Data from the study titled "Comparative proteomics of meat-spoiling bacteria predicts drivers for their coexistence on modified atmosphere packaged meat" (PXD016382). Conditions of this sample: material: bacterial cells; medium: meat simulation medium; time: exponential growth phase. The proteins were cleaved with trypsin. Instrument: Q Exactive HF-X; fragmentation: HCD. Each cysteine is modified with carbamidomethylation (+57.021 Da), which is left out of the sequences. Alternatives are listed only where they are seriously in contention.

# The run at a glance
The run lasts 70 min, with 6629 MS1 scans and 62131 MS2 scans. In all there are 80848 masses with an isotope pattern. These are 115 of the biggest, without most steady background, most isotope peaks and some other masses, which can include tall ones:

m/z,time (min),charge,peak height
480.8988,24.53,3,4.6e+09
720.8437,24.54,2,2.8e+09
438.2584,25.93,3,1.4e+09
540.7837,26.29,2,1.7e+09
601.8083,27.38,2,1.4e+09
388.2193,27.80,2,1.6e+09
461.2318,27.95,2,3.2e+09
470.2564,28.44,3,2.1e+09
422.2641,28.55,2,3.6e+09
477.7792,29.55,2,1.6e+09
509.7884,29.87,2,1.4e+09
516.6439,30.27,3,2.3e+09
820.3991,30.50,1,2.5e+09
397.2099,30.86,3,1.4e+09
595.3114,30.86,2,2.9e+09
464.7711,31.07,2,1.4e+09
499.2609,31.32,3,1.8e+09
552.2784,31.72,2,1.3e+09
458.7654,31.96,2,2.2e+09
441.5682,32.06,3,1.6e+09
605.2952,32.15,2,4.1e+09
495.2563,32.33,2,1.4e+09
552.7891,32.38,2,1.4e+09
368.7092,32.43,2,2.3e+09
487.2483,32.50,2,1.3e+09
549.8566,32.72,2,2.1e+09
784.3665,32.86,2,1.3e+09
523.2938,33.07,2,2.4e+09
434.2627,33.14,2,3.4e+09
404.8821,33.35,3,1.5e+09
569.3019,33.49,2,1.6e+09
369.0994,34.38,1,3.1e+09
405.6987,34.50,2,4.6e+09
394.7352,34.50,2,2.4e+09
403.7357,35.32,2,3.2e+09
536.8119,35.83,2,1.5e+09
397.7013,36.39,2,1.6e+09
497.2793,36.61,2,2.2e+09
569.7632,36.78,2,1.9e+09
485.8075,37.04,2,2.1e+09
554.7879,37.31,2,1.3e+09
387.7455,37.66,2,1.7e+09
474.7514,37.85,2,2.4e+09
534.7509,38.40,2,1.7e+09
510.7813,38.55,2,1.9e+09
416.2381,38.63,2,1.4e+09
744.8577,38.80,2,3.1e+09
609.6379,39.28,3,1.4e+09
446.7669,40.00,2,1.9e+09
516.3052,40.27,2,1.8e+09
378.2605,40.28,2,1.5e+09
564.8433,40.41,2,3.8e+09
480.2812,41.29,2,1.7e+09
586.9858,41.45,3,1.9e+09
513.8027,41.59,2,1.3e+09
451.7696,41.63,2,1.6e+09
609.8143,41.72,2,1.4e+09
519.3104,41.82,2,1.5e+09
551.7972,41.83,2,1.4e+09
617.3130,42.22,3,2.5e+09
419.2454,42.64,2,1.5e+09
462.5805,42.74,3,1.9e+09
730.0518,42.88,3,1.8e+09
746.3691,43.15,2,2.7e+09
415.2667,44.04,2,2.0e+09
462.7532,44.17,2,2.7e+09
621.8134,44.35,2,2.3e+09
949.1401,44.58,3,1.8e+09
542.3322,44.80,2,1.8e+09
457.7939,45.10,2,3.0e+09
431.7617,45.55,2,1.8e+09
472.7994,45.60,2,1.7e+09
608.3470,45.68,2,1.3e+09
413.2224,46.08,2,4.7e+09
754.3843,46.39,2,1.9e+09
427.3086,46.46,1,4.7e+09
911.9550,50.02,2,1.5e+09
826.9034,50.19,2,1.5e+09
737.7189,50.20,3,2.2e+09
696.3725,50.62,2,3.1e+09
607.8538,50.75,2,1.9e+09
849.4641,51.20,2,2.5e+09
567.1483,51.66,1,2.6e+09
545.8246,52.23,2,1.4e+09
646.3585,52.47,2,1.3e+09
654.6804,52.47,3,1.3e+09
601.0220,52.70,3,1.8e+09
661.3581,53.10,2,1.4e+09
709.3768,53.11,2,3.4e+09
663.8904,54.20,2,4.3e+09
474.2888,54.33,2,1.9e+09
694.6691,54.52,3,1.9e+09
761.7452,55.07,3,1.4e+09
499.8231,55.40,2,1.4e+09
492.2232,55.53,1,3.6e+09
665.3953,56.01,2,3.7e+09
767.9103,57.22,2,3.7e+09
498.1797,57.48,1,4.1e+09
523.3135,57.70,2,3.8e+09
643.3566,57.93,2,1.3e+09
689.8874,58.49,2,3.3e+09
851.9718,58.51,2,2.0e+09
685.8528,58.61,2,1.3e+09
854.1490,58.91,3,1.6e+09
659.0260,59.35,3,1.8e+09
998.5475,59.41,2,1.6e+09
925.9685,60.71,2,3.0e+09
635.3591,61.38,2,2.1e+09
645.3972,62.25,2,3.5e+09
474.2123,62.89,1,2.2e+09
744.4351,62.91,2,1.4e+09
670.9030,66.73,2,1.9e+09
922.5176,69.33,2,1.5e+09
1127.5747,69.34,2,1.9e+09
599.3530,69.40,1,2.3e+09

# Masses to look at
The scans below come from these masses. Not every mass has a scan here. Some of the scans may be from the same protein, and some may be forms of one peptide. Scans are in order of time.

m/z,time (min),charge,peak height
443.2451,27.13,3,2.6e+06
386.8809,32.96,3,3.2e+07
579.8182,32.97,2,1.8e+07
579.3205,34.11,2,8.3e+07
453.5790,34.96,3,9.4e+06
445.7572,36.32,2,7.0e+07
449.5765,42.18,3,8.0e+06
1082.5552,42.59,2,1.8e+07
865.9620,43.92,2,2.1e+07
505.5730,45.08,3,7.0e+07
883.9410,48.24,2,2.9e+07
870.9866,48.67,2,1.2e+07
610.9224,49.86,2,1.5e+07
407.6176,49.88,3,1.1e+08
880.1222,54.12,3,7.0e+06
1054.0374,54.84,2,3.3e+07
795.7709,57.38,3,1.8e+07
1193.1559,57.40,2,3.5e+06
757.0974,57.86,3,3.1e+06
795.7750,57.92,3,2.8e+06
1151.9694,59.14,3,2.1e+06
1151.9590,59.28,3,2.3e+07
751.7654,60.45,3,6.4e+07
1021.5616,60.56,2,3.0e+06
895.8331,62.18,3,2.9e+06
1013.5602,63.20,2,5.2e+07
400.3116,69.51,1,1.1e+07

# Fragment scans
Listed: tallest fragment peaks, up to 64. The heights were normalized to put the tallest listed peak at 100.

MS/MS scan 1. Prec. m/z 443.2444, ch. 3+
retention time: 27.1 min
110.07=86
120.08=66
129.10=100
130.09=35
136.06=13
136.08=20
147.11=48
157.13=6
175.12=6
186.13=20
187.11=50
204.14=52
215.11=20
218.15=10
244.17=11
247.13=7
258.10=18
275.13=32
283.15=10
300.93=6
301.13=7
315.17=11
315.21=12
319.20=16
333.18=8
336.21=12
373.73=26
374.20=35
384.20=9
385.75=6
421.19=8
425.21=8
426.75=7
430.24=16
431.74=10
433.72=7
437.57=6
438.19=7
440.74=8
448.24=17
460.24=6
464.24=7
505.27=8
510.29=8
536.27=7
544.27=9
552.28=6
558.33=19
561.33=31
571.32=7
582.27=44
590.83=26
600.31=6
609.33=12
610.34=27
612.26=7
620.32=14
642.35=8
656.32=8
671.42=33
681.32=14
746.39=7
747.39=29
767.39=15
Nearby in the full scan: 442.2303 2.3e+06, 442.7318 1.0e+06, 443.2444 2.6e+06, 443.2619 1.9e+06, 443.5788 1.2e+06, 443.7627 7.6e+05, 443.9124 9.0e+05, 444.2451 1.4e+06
Best candidate: FYRDGKLETAK, 99%
Peak labels:
  120.08 immonium F
  129.10 y1-H2O
  130.09 y1-NH3
  136.08 immonium Y
  147.11 y1
  218.15 y2
  283.15 a2
  319.20 y3
  336.21 y6-H2O++
  373.73 y7++
  384.20 b6++
  430.24 y4-H2O
  431.74 b7-H2O++
  437.57 prec-NH3+++
  440.74 b7++
  448.24 y4
  505.27 b8++
  561.33 y5
  582.27 b4
  590.83 y10++
  671.42 y6-H2O
  767.39 b6

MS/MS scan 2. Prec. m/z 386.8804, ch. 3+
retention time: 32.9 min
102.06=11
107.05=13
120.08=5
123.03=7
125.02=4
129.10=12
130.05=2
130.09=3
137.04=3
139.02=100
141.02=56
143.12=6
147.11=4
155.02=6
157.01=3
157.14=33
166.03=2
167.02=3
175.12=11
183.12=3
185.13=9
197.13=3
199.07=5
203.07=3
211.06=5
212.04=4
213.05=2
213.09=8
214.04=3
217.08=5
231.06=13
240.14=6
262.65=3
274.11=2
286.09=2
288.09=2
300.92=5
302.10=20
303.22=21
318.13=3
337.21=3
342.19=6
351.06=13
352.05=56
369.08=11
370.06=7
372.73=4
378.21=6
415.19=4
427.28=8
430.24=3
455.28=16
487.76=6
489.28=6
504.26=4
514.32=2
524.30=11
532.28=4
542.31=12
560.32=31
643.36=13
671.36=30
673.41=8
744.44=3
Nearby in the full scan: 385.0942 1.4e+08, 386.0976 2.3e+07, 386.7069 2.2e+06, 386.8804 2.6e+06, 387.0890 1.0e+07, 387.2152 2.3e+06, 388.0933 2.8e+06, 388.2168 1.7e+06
Best candidate: ALDDAIAADKR, 99%
Peak labels:
  157.14 a2
  175.12 y1
  185.13 b2
  302.10 DDA internal
  303.22 y2
  337.21 y6++
  372.73 y7++
  415.19 b4
  430.24 y8++
  487.76 y9++
  489.28 y4
  542.31 y5-H2O
  560.32 y5
  673.41 y6
  744.44 y7

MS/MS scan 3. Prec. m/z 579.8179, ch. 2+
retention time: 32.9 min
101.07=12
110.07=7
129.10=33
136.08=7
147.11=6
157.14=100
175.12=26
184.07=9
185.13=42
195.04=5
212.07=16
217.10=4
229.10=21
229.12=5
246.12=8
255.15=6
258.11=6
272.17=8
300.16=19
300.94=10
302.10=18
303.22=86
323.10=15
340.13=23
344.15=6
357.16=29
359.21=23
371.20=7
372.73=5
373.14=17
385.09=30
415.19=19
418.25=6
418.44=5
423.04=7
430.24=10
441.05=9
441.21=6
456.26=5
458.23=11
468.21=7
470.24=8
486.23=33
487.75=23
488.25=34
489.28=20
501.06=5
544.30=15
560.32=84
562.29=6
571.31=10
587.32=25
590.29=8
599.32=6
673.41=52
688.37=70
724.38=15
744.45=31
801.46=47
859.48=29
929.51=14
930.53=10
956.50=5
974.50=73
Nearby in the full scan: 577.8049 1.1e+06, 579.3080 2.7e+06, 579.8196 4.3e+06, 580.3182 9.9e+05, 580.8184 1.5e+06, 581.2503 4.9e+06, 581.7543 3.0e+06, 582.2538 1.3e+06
Same neutral mass as scan 2, in a different charge state and at about the same time. The peaks in common include scan 2's y2, y4, y5, y6, y7, y7++, y8++ and y9++.
Best candidate: ALDDAIAADKR, 99%
Peak labels:
  157.14 a2
  175.12 y1
  185.13 b2
  229.12 LD internal
  258.11 AAD internal
  300.16 b3
  302.10 DDA internal
  303.22 y2
  344.15 LDD internal
  371.20 DAIA internal
  372.73 y7++
  415.19 b4
  418.25 y3
  430.24 y8++
  458.23 a5
  468.21 b5-H2O
  486.23 b5
  487.75 y9++
  489.28 y4
  544.30 y10++
  560.32 y5
  571.31 prec-NH3++
  599.32 b6
  673.41 y6
  744.45 y7
  859.48 y8
  974.50 y9

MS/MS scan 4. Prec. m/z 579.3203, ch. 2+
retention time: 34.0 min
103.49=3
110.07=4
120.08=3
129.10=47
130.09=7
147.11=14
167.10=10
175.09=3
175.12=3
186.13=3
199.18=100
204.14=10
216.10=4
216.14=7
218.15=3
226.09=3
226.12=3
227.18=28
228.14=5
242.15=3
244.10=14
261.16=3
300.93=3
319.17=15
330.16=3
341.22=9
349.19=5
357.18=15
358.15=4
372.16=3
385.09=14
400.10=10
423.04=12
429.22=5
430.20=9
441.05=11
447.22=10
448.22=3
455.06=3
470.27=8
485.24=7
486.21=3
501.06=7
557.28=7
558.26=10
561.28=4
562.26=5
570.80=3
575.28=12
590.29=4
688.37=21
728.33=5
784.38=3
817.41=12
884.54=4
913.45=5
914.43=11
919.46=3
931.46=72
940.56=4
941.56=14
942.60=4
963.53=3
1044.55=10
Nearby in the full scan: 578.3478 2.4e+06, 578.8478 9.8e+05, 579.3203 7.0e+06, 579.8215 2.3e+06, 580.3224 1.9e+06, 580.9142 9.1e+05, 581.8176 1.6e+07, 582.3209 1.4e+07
Best candidate: IINELQQN(+0.98)GK, 99%
Peak labels:
  129.10 y1-H2O
  130.09 y1-NH3
  147.11 y1
  186.13 y2-H2O
  199.18 a2
  204.14 y2
  216.10 NE-CO internal
  226.09 NE-H2O internal
  227.18 b2
  228.14 IN internal
  242.15 LQ internal
  244.10 NE internal
  319.17 y3
  341.22 b3
  357.18 INE internal
  372.16 QQN(+0.98) internal
  429.22 y4-H2O
  430.20 y4-NH3
  447.22 y4
  470.27 b4
  485.24 NELQ internal
  558.26 y5-NH3
  570.80 prec-NH3++
  575.28 y5
  688.37 y6
  817.41 y7
  913.45 y8-H2O
  914.43 y8-NH3
  931.46 y8
  1044.55 y9

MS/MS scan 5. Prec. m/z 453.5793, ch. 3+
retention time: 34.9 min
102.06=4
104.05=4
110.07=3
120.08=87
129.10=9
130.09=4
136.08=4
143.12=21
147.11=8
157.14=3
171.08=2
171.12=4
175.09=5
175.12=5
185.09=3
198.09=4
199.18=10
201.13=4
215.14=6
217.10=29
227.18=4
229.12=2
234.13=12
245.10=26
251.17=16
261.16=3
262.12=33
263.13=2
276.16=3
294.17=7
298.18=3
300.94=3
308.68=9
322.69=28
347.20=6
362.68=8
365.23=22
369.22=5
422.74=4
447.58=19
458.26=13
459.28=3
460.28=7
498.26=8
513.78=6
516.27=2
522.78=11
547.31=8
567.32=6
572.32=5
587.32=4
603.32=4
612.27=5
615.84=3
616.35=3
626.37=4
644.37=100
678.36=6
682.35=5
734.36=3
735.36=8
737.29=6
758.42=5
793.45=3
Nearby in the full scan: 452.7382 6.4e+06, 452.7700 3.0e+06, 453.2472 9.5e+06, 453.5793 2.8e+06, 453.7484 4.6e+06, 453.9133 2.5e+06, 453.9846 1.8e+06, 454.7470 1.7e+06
Best candidate: TVEKSHSSRAEK, 90%
Peak labels:
  102.06 immonium E
  110.07 immonium H
  129.10 y1-H2O
  130.09 y1-NH3
  147.11 y1
  201.13 b2
  276.16 y2
  347.20 y3
  447.58 prec-H2O+++
  458.26 b4
  572.32 y5-H2O
  682.35 b6

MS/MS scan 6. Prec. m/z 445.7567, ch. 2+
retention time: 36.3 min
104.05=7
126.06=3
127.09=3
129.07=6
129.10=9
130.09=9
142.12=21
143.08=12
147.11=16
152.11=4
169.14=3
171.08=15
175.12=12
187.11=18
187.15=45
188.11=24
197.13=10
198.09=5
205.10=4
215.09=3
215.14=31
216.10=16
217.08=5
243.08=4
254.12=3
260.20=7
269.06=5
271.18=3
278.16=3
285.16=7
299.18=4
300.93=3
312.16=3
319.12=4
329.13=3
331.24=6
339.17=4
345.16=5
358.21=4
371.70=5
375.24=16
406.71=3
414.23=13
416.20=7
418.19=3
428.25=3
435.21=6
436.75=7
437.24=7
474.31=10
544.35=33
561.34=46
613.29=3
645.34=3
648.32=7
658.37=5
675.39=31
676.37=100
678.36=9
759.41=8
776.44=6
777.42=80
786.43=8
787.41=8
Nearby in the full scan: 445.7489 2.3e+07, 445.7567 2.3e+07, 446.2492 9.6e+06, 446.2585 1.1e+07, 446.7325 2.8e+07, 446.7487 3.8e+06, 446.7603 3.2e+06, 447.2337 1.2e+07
Best candidate: ITDSVSLR, 99%
Peak labels:
  175.12 y1
  187.11 SV internal
  187.15 a2
  197.13 b2-H2O
  215.14 b2
  217.08 TD internal
  271.18 y2-NH3
  312.16 b3-H2O
  358.21 y3-NH3
  375.24 y3
  437.24 prec-NH3++
  474.31 y4
  561.34 y5
  658.37 y6-H2O
  676.37 y6
  759.41 y7-H2O
  777.42 y7
Likely interfering peptide: NTMVNALK, 2+, precursor 445.75. Ions: y1 147.11, b2 216.10, y2 260.20, y3 331.24, y5 544.35, y6 675.39, y7 776.44

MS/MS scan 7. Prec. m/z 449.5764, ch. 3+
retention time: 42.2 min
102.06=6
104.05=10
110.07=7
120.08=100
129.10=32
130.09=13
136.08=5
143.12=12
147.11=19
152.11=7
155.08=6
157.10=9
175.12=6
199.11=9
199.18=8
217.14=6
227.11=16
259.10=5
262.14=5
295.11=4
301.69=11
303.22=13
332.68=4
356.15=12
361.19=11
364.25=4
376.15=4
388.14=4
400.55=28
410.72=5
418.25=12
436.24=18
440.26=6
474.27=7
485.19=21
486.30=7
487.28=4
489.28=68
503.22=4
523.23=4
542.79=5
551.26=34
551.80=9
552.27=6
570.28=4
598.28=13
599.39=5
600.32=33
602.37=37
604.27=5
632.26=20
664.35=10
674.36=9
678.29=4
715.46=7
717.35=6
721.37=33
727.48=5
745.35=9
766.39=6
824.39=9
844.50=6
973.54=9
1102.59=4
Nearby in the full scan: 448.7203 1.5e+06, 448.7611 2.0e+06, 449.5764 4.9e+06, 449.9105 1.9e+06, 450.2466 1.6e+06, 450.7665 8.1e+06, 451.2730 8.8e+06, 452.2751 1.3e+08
Best candidate: FPEEEILADRK, 99%
Peak labels:
  102.06 immonium E
  120.08 immonium F
  129.10 y1-H2O
  130.09 y1-NH3
  147.11 y1
  152.11 y2++
  199.11 PE-CO internal
  217.14 a2
  227.11 PE internal
  259.10 EE internal
  301.69 y5++
  303.22 y2
  356.15 PEE internal
  388.14 EEE internal
  400.55 y10+++
  418.25 y3
  485.19 PEEE internal
  487.28 y8++
  489.28 y4
  503.22 b4
  542.79 y9-H2O++
  551.80 y9++
  598.28 PEEEI internal
  600.32 y10++
  602.37 y5
  604.27 a5
  632.26 b5
  715.46 y6
  717.35 a6
  745.35 b6
  844.50 y7
  973.54 y8
  1102.59 y9

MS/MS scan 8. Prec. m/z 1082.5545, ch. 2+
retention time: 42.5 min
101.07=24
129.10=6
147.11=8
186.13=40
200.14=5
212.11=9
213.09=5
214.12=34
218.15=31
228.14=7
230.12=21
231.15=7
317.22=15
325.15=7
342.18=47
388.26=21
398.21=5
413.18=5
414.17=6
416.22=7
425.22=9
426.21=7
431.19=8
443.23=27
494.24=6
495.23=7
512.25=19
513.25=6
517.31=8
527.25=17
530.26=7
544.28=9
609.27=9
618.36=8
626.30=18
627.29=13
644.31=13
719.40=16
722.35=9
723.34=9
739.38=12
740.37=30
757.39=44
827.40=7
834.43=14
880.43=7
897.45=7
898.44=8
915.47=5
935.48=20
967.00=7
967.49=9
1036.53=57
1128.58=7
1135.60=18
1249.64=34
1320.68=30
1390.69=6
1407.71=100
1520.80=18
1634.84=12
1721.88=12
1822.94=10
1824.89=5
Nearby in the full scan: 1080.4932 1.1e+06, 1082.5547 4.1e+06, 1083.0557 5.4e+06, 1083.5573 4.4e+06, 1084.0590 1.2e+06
Best candidate: NVQTSNISANVTTDTTEAVAK, 99%
Peak labels:
  101.07 immonium Q
  129.10 y1-H2O
  147.11 y1
  186.13 a2
  200.14 y2-H2O
  212.11 QT-H2O internal
  214.12 b2
  218.15 y2
  228.14 VQ internal
  230.12 QT internal
  317.22 y3
  325.15 b3-NH3
  342.18 b3
  388.26 y4
  416.22 VQTS internal
  425.22 b4-H2O
  426.21 b4-NH3
  431.19 QTSN internal
  443.23 b4
  512.25 b5-H2O
  517.31 y5
  530.26 b5
  618.36 y6
  626.30 b6-H2O
  644.31 b6
  719.40 y7
  739.38 b7-H2O
  740.37 b7-NH3
  757.39 b7
  827.40 b8-NH3
  834.43 y8
  897.45 b9-H2O
  898.44 b9-NH3
  915.47 b9
  935.48 y9
  967.49 y19-NH3++
  1036.53 y10
  1128.58 b11
  1135.60 y11
  1249.64 y12
  1320.68 y13
  1390.69 y14-NH3
  1407.71 y14
  1520.80 y15
  1634.84 y16
  1721.88 y17
  1822.94 y18

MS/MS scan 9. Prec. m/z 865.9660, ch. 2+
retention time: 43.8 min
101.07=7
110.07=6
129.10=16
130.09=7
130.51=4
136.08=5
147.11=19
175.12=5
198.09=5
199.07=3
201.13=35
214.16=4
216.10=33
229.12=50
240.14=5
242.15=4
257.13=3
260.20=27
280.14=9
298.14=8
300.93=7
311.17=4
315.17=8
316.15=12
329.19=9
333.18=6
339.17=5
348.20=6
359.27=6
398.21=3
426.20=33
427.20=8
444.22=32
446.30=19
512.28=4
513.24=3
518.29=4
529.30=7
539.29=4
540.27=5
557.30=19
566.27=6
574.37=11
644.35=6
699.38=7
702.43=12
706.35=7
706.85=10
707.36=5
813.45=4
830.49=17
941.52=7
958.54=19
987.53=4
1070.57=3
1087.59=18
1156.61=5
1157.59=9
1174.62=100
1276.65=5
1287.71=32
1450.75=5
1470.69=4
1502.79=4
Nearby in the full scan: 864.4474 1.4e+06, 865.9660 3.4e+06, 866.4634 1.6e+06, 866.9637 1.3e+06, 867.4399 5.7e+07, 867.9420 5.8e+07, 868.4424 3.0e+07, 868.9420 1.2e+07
Best candidate: DLSQISEQQQQSVLK, 99%
Peak labels:
  101.07 immonium Q
  129.10 y1-H2O
  130.09 y1-NH3
  147.11 y1
  198.09 SQ-H2O internal
  201.13 a2
  214.16 QI-CO internal
  216.10 SQ internal
  229.12 b2
  242.15 QI internal
  257.13 QQ internal
  260.20 y2
  298.14 b3-H2O
  311.17 LSQ-H2O internal
  315.17 QSV internal
  316.15 b3
  329.19 LSQ internal
  359.27 y3
  426.20 b4-H2O
  444.22 b4
  446.30 y4
  529.30 a5
  539.29 b5-H2O
  540.27 b5-NH3
  557.30 b5
  574.37 y5
  699.38 y12-H2O++
  702.43 y6
  813.45 y7-NH3
  830.49 y7
  941.52 y8-NH3
  958.54 y8
  1070.57 y9-NH3
  1087.59 y9
  1156.61 y10-H2O
  1157.59 y10-NH3
  1174.62 y10
  1287.71 y11
  1502.79 y13

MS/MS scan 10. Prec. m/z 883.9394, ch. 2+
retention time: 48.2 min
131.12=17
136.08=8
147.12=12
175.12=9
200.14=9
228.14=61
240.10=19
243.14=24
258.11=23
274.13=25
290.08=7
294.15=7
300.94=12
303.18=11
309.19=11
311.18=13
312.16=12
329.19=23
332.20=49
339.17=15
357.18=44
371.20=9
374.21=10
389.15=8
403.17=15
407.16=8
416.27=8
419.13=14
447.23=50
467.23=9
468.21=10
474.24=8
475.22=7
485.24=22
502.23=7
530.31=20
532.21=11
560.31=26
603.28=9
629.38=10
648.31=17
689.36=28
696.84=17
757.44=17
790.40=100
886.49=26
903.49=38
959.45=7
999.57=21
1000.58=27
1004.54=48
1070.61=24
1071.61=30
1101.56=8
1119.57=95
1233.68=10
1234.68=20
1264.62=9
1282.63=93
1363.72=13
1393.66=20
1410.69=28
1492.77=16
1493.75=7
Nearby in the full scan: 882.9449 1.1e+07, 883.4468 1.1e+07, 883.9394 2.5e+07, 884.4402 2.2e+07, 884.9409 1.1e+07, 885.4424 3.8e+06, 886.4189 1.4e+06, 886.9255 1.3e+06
Best candidate: GGLEQYDTITEIDGQK, 99%
Peak labels:
  136.08 immonium Y
  147.12 y1
  200.14 a3
  228.14 b3
  240.10 EQ-H2O internal
  243.14 LE internal
  258.11 EQ internal
  329.19 a4
  332.20 y3
  339.17 b4-H2O
  357.18 b4
  371.20 LEQ internal
  407.16 QYD internal
  447.23 y4
  467.23 b5-H2O
  468.21 b5-NH3
  485.24 b5
  560.31 y5
  648.31 b6
  689.36 y6
  696.84 y12-H2O++
  790.40 y7
  903.49 y8
  959.45 b9-H2O
  1004.54 y9
  1101.56 y10-H2O
  1119.57 y10
  1264.62 y11-H2O
  1282.63 y11
  1393.66 y12-NH3
  1410.69 y12
Likely interfering peptide: LCEEYALEQVNIQR, 2+, precursor 882.94. Ions: y1 175.12, b2 274.13, y2 303.18, b3 403.17, y3 416.27, y4 530.31, b4 532.21, y5 629.38, y6 757.44, y7 886.49, y8 999.57, y9 1070.61

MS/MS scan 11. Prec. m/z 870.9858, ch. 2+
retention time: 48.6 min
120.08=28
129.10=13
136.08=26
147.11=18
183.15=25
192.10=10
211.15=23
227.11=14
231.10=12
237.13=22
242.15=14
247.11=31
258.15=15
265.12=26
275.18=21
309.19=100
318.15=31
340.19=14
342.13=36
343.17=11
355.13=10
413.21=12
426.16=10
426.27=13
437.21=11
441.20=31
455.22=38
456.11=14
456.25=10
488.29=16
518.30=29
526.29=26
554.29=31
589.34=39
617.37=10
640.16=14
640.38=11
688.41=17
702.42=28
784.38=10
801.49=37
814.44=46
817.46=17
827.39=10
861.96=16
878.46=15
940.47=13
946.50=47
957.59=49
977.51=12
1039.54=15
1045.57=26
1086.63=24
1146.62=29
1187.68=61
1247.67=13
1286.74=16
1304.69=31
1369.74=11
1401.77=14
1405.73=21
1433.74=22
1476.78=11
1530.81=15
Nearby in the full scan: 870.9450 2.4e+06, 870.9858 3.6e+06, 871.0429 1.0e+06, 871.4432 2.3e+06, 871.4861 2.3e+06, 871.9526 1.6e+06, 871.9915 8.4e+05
Best candidate: LPEDVTEGVVITNVQK, 99%
Peak labels:
  129.10 y1-H2O
  147.11 y1
  183.15 a2
  211.15 b2
  227.11 PE internal
  231.10 TE internal
  258.15 y2-NH3
  275.18 y2
  340.19 b3
  342.13 PED internal
  437.21 b4-H2O
  441.20 PEDV internal
  455.22 b4
  488.29 y4
  526.29 a5
  554.29 b5
  589.34 y5
  702.42 y6
  784.38 b7
  801.49 y7
  814.44 y15++
  940.47 b9
  957.59 y9
  1039.54 b10
  1086.63 y10
  1187.68 y11
  1286.74 y12
  1401.77 y13
  1530.81 y14
Likely interfering peptide: YTATGTTVEEAVSNGLK, 2+, precursor 870.95. Ions: b2 265.12, y5 518.30, y6 617.37, y7 688.41, y8 817.46, y9 946.50, y10 1045.57, y11 1146.62, y12 1247.67, y13 1304.69, y14 1405.73, y15 1476.78

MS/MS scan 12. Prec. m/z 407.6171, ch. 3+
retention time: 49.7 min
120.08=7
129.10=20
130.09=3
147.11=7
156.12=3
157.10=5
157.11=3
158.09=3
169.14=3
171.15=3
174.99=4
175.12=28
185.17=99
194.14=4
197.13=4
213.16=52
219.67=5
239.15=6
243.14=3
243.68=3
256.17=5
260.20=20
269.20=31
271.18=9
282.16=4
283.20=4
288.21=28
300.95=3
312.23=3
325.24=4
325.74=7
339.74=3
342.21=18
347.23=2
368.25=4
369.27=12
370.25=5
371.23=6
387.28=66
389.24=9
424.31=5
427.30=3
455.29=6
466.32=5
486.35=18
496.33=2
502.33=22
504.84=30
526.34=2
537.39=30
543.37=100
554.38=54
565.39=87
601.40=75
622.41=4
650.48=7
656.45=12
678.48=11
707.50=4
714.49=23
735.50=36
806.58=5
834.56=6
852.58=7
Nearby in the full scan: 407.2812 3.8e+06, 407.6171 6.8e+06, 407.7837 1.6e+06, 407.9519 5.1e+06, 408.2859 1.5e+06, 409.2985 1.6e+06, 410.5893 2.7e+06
Best candidate: IVRPVLGVVLR, 99%
Peak labels:
  129.10 GV-CO internal
  157.10 GV internal
  157.11 y1-H2O
  158.09 y1-NH3
  169.14 PV-CO internal
  175.12 y1
  185.17 a2
  194.14 y3++
  197.13 PV internal
  213.16 b2
  243.68 y4++
  256.17 GVV internal
  271.18 y2-NH3
  283.20 b5++
  288.21 y2
  312.23 VVL internal
  339.74 b6++
  368.25 b7++
  369.27 b3
  370.25 y3-NH3
  387.28 y3
  466.32 b4
  486.35 y4
  496.33 y9-NH3++
  504.84 y9++
  526.34 y5-NH3
  537.39 a5
  543.37 y5
  554.38 y10++
  565.39 b5
  650.48 a6
  656.45 y6
  678.48 b6
  707.50 a7
  735.50 b7
  834.56 b8
  852.58 y8

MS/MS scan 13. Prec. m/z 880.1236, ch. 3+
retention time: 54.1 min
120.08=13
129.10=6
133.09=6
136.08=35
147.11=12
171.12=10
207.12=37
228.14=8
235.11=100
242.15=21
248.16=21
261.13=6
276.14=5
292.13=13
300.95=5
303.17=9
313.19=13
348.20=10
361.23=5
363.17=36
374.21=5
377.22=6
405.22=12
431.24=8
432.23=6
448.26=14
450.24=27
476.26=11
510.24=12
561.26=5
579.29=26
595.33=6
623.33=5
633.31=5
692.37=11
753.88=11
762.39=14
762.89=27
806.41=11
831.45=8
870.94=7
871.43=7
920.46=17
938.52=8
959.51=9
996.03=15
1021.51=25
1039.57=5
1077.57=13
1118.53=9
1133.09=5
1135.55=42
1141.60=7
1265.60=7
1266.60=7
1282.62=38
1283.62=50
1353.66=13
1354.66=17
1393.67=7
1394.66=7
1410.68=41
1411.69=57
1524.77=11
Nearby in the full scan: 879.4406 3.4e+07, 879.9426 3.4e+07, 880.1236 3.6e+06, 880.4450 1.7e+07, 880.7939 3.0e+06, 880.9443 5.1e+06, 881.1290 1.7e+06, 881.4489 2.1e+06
Best candidate: GGLEQYDTITEIDGQKITDSVSLR, 90%
Peak labels:
  136.08 immonium Y
  228.14 b3
  831.45 y15++
  938.52 y17++
  996.03 y18++
  1077.57 y19++
  1133.09 y20-NH3++
  1141.60 y20++

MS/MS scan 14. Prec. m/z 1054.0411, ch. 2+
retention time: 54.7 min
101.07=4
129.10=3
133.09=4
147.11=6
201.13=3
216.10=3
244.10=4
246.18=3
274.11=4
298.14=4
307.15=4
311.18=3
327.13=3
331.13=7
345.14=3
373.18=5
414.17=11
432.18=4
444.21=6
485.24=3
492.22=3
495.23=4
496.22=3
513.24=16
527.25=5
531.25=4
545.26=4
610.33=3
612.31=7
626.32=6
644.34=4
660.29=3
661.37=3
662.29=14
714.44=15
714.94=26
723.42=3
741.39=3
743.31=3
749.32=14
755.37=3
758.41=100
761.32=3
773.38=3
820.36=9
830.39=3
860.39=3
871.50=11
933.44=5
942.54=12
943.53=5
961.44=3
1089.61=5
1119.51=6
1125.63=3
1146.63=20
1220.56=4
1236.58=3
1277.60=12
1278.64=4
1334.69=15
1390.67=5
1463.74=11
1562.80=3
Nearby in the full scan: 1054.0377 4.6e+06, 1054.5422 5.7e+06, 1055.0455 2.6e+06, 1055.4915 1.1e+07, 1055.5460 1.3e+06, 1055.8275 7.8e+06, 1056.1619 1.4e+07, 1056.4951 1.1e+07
Best candidate: ISQDTVEGMGFAIPSNDVVK, 99%
Peak labels:
  101.07 immonium Q
  129.10 y1-H2O
  147.11 y1
  201.13 b2
  216.10 SQ internal
  244.10 QD internal
  246.18 y2
  311.18 b3-H2O
  331.13 SQD internal
  414.17 PSND internal
  432.18 SQDT internal
  513.24 PSNDV internal
  527.25 b5-H2O
  545.26 b5
  612.31 PSNDVV internal
  626.32 b6-H2O
  741.39 y7-NH3
  755.37 b7-H2O
  758.41 y7
  773.38 b7
  871.50 y8
  933.44 a9
  942.54 y9
  961.44 b9
  1089.61 y10
  1146.63 y11
  1236.58 b12
  1334.69 y13
  1463.74 y14
  1562.80 y15

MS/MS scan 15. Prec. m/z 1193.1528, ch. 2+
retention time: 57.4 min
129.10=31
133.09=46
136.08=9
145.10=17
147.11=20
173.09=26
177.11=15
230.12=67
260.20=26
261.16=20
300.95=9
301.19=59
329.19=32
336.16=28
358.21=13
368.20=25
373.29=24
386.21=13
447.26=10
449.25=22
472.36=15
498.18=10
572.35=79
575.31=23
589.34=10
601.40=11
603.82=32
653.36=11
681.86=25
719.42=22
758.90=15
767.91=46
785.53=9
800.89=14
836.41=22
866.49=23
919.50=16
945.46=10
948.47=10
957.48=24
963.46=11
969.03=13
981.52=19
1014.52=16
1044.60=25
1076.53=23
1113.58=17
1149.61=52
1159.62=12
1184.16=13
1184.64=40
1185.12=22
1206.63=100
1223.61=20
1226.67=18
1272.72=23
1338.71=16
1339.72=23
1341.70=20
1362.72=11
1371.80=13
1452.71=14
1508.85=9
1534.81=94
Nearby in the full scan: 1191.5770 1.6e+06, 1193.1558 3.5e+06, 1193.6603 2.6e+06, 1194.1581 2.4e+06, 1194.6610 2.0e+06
Best candidate: TAYIVTNNHVIDGSDAIEVILK, 99%
Peak labels:
  129.10 y1-H2O
  136.08 immonium Y
  145.10 a2
  147.11 y1
  173.09 b2
  260.20 y2
  336.16 b3
  373.29 y3
  447.26 AYIV internal
  449.25 b4
  472.36 y4
  601.40 y5
  785.53 y7
  800.89 b15++
  836.41 b16++
  919.50 y17++
  948.47 b18-H2O++
  957.48 b18++
  969.03 y18++
  1014.52 b9
  1044.60 y10
  1113.58 b10
  1184.16 prec-H2O++
  1184.64 prec-NH3++
  1226.67 b11
  1272.72 y12
  1341.70 b12
  1371.80 y13
  1508.85 y14

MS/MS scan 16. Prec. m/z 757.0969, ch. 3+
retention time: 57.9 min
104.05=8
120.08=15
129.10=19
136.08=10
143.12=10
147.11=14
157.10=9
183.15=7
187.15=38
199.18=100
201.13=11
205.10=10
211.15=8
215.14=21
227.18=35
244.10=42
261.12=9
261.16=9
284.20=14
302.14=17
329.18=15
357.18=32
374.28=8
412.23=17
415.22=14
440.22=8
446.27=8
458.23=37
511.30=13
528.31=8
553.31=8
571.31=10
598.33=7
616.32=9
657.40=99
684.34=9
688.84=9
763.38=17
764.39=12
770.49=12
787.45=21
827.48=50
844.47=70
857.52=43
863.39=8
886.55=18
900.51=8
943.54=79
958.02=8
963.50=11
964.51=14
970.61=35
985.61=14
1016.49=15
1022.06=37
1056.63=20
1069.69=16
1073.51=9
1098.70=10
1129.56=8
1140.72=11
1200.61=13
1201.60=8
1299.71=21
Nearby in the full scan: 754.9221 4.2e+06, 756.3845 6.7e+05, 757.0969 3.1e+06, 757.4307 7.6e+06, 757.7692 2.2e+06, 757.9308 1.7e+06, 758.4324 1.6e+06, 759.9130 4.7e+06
Best candidate: LIGADQW(+15.99)TDLAVLSIPADKVK, 70%
Peak labels:
  129.10 y1-H2O
  147.11 y1
  199.18 a2
  227.18 b2
  244.10 GAD internal
  284.20 b3
  357.18 IGAD internal
  374.28 y3
  412.23 PADK internal
  511.30 PADKV internal
  598.33 b6
  657.40 y6
  770.49 y7
  827.48 y15-H2O++
  857.52 y8
  900.51 y16++
  958.02 y17++
  970.61 y9
  1016.49 b9
  1022.06 y19++
  1069.69 y10
  1129.56 b10
  1140.72 y11
  1200.61 b11

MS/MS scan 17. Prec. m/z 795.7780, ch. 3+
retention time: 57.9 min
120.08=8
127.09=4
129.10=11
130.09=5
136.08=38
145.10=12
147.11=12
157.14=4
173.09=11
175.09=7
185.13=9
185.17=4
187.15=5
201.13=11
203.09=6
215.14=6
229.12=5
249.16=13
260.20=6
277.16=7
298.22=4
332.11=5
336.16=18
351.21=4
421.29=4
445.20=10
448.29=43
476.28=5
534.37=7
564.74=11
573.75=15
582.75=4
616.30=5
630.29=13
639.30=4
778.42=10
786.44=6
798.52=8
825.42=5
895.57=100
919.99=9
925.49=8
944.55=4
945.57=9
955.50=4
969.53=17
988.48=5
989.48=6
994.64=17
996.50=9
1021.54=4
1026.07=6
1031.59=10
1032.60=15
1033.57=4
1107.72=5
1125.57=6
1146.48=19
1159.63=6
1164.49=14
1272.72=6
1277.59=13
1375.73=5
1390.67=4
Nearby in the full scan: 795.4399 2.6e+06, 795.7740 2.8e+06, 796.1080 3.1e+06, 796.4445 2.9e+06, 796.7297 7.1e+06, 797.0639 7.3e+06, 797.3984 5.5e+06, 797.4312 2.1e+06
Best candidate: AMGIDKSDDGSSILVPPLIISQK as its M+1 isotope, 90%
Peak labels:
  129.10 y1-H2O
  130.09 y1-NH3
  147.11 y1
  173.09 y3-NH3++
  175.09 a2
  201.13 SI internal
  203.09 b2
  229.12 ID internal
  421.29 PPLI internal
  448.29 y8++
  534.37 PPLII internal
  573.75 b12-H2O++
  582.75 b12++
  630.29 b13-H2O++
  639.30 b13++
  798.52 y7
  895.57 y8
  994.64 y9
  1107.72 y10
  1146.48 b12-H2O
  1164.49 b12
  1277.59 b13
  1390.67 b14

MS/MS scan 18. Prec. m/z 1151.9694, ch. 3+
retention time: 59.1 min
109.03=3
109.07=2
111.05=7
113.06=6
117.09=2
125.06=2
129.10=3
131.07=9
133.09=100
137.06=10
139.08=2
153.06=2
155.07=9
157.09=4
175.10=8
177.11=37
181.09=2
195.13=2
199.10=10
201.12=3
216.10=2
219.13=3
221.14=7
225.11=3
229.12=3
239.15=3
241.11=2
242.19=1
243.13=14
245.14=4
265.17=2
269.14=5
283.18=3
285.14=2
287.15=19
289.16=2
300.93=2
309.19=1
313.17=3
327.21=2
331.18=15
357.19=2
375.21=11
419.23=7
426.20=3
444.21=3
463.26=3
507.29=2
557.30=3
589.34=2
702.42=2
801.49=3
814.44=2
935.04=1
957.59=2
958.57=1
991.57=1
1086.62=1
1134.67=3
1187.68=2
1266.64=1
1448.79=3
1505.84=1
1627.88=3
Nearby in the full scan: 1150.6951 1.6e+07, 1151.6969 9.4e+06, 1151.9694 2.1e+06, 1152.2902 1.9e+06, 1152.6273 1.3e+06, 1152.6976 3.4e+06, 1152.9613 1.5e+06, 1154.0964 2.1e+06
Best candidate: DLSQISEQQQQSVLKLPEDVTEGVVITNVQK as its M+1 isotope, 85%
Peak labels:
  129.10 y1-H2O
  229.12 b2
  426.20 b4-H2O
  444.21 b4
  557.30 b5
  589.34 y5
  702.42 y6
  801.49 y7
  814.44 y15++
  935.04 y17++
  957.59 y9
  991.57 y18++
  1086.62 y10
  1187.68 y11
  1448.79 y26++
  1627.88 y15

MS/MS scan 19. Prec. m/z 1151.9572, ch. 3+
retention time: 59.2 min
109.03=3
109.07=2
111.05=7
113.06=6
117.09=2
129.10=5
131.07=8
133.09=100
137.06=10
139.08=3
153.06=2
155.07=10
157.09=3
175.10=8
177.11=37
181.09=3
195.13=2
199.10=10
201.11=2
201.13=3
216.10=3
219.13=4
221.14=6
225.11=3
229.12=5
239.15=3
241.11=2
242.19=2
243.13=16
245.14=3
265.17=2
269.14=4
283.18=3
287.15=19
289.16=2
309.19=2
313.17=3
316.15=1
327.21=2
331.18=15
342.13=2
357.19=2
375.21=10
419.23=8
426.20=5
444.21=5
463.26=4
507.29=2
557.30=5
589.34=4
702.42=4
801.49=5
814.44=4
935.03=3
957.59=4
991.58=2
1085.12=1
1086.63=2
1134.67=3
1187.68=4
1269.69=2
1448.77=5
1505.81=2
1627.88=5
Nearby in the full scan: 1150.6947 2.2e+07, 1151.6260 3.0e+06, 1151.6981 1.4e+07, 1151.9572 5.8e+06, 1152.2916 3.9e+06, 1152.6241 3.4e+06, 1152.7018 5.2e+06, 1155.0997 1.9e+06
Best candidate: DLSQISEQQQQSVLKLPEDVTEGVVITNVQK as its M+1 isotope, 80%
Peak labels:
  129.10 y1-H2O
  201.13 a2
  229.12 b2
  316.15 b3
  426.20 b4-H2O
  444.21 b4
  557.30 b5
  589.34 y5
  702.42 y6
  801.49 y7
  814.44 y15++
  935.03 y17++
  957.59 y9
  991.58 y18++
  1086.63 y10
  1187.68 y11
  1627.88 y15

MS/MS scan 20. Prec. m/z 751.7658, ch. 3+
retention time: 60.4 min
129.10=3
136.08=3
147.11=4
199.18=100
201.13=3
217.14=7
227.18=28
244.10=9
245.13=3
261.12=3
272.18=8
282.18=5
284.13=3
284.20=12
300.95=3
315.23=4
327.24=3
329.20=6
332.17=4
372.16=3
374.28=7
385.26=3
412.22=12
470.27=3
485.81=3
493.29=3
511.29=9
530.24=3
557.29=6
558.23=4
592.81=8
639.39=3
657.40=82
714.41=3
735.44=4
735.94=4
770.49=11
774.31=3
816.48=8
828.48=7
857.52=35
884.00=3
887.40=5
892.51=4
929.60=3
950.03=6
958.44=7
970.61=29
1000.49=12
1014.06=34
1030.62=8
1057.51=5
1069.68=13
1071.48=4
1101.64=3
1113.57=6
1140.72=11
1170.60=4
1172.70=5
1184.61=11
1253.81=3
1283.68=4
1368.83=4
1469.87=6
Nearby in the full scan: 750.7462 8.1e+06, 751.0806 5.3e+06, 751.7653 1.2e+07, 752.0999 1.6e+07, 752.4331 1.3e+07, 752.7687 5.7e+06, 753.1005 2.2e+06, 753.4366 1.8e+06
Best candidate: LIGADQWTDLAVLSIPADKVK, 99%
Peak labels:
  129.10 y1-H2O
  147.11 y1
  199.18 a2
  201.13 LS internal
  227.18 b2
  244.10 DQ internal
  282.18 IPA internal
  284.13 PAD internal
  284.20 b3
  329.20 y6++
  372.16 GADQ internal
  374.28 y3
  412.22 PADK internal
  470.27 b5
  485.81 y9++
  511.29 PADKV internal
  639.39 y6-H2O
  657.40 y6
  735.44 y14++
  735.94 y14++ 13C
  770.49 y7
  828.48 y15++
  857.52 y8
  884.00 y16-NH3++
  892.51 y16++
  950.03 y17++
  970.61 y9
  1000.49 b9
  1014.06 y19++
  1069.68 y10
  1113.57 b10
  1140.72 y11
  1184.61 b11
  1283.68 b12
  1368.83 y13
  1469.87 y14
Likely interfering peptide: AIM(+15.99)AATLGNLFIPR, 2+, precursor 752.43. Ions: y2 272.18, b3 332.17, y3 385.26, y7 816.48, y9 1030.62, y11 1172.70

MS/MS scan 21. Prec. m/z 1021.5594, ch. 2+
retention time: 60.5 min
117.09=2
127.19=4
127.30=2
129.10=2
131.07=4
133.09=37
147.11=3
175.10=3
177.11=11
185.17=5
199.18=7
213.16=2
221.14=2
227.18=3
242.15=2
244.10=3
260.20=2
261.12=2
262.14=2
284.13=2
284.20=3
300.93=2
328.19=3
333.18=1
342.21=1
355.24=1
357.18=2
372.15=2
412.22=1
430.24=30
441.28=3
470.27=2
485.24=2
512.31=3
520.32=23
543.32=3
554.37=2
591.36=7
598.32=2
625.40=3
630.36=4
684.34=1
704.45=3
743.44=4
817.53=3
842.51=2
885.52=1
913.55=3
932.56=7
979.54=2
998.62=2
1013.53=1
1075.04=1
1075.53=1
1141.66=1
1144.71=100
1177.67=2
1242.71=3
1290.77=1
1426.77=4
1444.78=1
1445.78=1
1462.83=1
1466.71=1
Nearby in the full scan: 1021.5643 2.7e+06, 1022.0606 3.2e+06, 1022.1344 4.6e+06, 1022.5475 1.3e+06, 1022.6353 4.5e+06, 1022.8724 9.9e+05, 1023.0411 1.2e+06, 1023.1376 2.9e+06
Relative to scan 20, this peptide measures about 211.17 Da lighter. The peaks in common include that scan's b2, b3, b5 and y1.
Best candidate: LIGADQW(+15.99)TDLAVLSIPADK, 90%
Peak labels:
  129.10 y1-H2O
  147.11 y1
  199.18 a2
  227.18 b2
  242.15 IGA internal
  244.10 GAD internal
  262.14 y2
  284.13 PAD internal
  284.20 b3
  333.18 y3
  355.24 b4
  357.18 IGAD internal
  412.22 y4-H2O
  430.24 y4
  470.27 b5
  543.32 y5
  598.32 b6
  630.36 y6
  743.44 y7
  842.51 y8
  913.55 y9
  1141.66 y11
  1242.71 y12
  1426.77 y13-H2O
  1444.78 y13
  1445.78 y13 13C

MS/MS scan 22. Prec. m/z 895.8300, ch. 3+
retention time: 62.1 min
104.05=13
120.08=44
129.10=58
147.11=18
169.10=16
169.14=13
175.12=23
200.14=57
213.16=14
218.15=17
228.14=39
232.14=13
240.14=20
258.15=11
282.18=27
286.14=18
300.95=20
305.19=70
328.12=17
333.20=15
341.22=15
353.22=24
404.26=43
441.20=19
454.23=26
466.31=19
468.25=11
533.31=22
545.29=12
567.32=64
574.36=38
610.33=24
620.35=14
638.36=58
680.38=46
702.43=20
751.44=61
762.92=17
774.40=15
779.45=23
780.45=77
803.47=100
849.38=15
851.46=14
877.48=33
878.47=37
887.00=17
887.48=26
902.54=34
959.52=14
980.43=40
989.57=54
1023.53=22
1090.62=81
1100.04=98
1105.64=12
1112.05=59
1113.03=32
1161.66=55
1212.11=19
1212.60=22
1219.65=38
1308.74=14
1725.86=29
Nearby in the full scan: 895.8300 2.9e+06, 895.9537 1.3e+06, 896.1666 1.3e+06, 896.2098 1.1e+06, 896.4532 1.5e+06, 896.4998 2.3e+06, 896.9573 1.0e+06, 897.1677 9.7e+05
Best candidate: VGEPAIAIGSPLGTNFATSVTQGIVSAK, 99%
Peak labels:
  120.08 immonium F
  129.10 a2
  147.11 y1
  169.10 PA internal
  200.14 y2-H2O
  213.16 IV internal
  218.15 y2
  258.15 a3
  282.18 PAI internal
  286.14 b3
  305.19 y3
  353.22 PAIA internal
  404.26 y4
  454.23 b5
  466.31 PAIAI internal
  567.32 b6
  574.36 y6
  620.35 b7-H2O
  638.36 b7
  702.43 y7
  751.44 b8
  803.47 y8
  877.48 b10-H2O
  887.00 y18-H2O++
  887.48 y18-NH3++
  902.54 y9
  959.52 y20-NH3++
  989.57 y10
  1090.62 y11
  1105.64 b12
  1161.66 y12
  1308.74 y13

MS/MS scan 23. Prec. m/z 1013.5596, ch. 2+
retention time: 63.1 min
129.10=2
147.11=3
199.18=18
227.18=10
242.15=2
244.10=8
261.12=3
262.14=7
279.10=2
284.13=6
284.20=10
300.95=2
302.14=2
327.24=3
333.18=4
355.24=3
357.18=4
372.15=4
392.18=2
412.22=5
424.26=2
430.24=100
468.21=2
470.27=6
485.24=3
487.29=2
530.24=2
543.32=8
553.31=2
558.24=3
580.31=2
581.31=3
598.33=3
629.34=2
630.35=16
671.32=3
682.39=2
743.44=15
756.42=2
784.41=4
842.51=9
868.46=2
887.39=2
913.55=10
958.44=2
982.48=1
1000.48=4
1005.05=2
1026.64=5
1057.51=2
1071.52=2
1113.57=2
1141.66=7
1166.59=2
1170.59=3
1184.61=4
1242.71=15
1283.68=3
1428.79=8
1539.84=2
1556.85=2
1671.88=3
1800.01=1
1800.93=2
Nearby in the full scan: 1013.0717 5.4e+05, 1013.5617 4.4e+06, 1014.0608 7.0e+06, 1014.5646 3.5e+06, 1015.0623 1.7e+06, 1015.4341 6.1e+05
Against scan 21, this peptide measures about 16.00 Da lighter. Recurring here: scan 21's y4, y5, y6, y7, y8, y9, y11 and y12. Moved by the same mass: scan 21's y13 to 1428.79.
Best candidate: LIGADQWTDLAVLSIPADK, 99%
Peak labels:
  129.10 y1-H2O
  147.11 y1
  199.18 a2
  227.18 b2
  242.15 IGA internal
  244.10 DQ internal
  262.14 y2
  284.13 PAD internal
  284.20 b3
  327.24 a4
  333.18 y3
  355.24 b4
  357.18 IGAD internal
  372.15 GADQ internal
  412.22 y4-H2O
  430.24 y4
  470.27 b5
  543.32 y5
  580.31 b6-H2O
  581.31 b6-NH3
  598.33 b6
  630.35 y6
  743.44 y7
  784.41 b7
  842.51 y8
  913.55 y9
  982.48 b9-H2O
  1000.48 b9
  1005.05 prec-NH3++
  1026.64 y10
  1113.57 b10
  1141.66 y11
  1184.61 b11
  1242.71 y12
  1283.68 b12
  1428.79 y13
  1539.84 y14-NH3
  1556.85 y14
  1671.88 y15

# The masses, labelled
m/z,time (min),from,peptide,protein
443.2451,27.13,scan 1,FYRDGKLETAK,Trypsin-like peptidase domain-containing protein (A0AAW9KCJ5)
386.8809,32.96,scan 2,ALDDAIAADKR,Trypsin-like peptidase domain-containing protein (A0AAW9KCJ5)
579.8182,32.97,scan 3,ALDDAIAADKR,Trypsin-like peptidase domain-containing protein (A0AAW9KCJ5)
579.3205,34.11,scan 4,IINELQQN(+0.98)GK,Trypsin-like peptidase domain-containing protein (A0AAW9KCJ5)
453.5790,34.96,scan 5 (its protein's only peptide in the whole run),TVEKSHSSRAEK,DUF87 domain-containing protein (A0A2X0QSS1) (rests on one peptide)
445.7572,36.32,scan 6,ITDSVSLR,Trypsin-like peptidase domain-containing protein (A0AAW9KCJ5)
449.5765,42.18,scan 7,FPEEEILADRK,Trypsin-like peptidase domain-containing protein (A0AAW9KCJ5)
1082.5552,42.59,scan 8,NVQTSNISANVTTDTTEAVAK,Trypsin-like peptidase domain-containing protein (A0AAW9KCJ5)
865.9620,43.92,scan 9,DLSQISEQQQQSVLK,Trypsin-like peptidase domain-containing protein (A0AAW9KCJ5)
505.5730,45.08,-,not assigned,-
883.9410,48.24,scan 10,GGLEQYDTITEIDGQK,Trypsin-like peptidase domain-containing protein (A0AAW9KCJ5)
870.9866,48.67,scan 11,LPEDVTEGVVITNVQK,Trypsin-like peptidase domain-containing protein (A0AAW9KCJ5)
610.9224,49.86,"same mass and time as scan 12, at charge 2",IVRPVLGVVLR,Trypsin-like peptidase domain-containing protein (A0AAW9KCJ5)
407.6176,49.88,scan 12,IVRPVLGVVLR,Trypsin-like peptidase domain-containing protein (A0AAW9KCJ5)
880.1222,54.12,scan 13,GGLEQYDTITEIDGQKITDSVSLR,Trypsin-like peptidase domain-containing protein (A0AAW9KCJ5)
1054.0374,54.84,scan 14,ISQDTVEGMGFAIPSNDVVK,Trypsin-like peptidase domain-containing protein (A0AAW9KCJ5)
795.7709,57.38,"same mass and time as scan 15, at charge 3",TAYIVTNNHVIDGSDAIEVILK,Trypsin-like peptidase domain-containing protein (A0AAW9KCJ5)
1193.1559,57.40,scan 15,TAYIVTNNHVIDGSDAIEVILK,Trypsin-like peptidase domain-containing protein (A0AAW9KCJ5)
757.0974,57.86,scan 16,LIGADQW(+15.99)TDLAVLSIPADKVK (uncertain),"Trypsin-like peptidase domain-containing protein (A0AAW9KCJ5), if the peptide is right"
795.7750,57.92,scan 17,AMGIDKSDDGSSILVPPLIISQK as its M+1 isotope,-
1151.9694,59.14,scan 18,DLSQISEQQQQSVLKLPEDVTEGVVITNVQK as its M+1 isotope,Trypsin-like peptidase domain-containing protein (A0AAW9KCJ5)
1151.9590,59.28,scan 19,DLSQISEQQQQSVLKLPEDVTEGVVITNVQK as its M+1 isotope (uncertain),"Trypsin-like peptidase domain-containing protein (A0AAW9KCJ5), if the peptide is right"
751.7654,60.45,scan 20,LIGADQWTDLAVLSIPADKVK,Trypsin-like peptidase domain-containing protein (A0AAW9KCJ5)
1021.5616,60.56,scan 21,LIGADQW(+15.99)TDLAVLSIPADK,Trypsin-like peptidase domain-containing protein (A0AAW9KCJ5)
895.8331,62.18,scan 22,VGEPAIAIGSPLGTNFATSVTQGIVSAK,Trypsin-like peptidase domain-containing protein (A0AAW9KCJ5)
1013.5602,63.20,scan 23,LIGADQWTDLAVLSIPADK,Trypsin-like peptidase domain-containing protein (A0AAW9KCJ5)
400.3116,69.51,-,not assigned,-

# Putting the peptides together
- Scans 1, 2, 3, 4, 6, 7, 8, 9, 10, 11, 12, 13, 14, 15, 18, 20, 21, 22 and 23: 17 peptides of Trypsin-like peptidase domain-containing protein (RAK27_14345, A0AAW9KCJ5). These scans cover residues 48-69, 176-196, 247-268, 277-297, 310-337, 388-459, 466-489 and 505-515 of its 524 residues. Scans 16 and 19 may belong here too.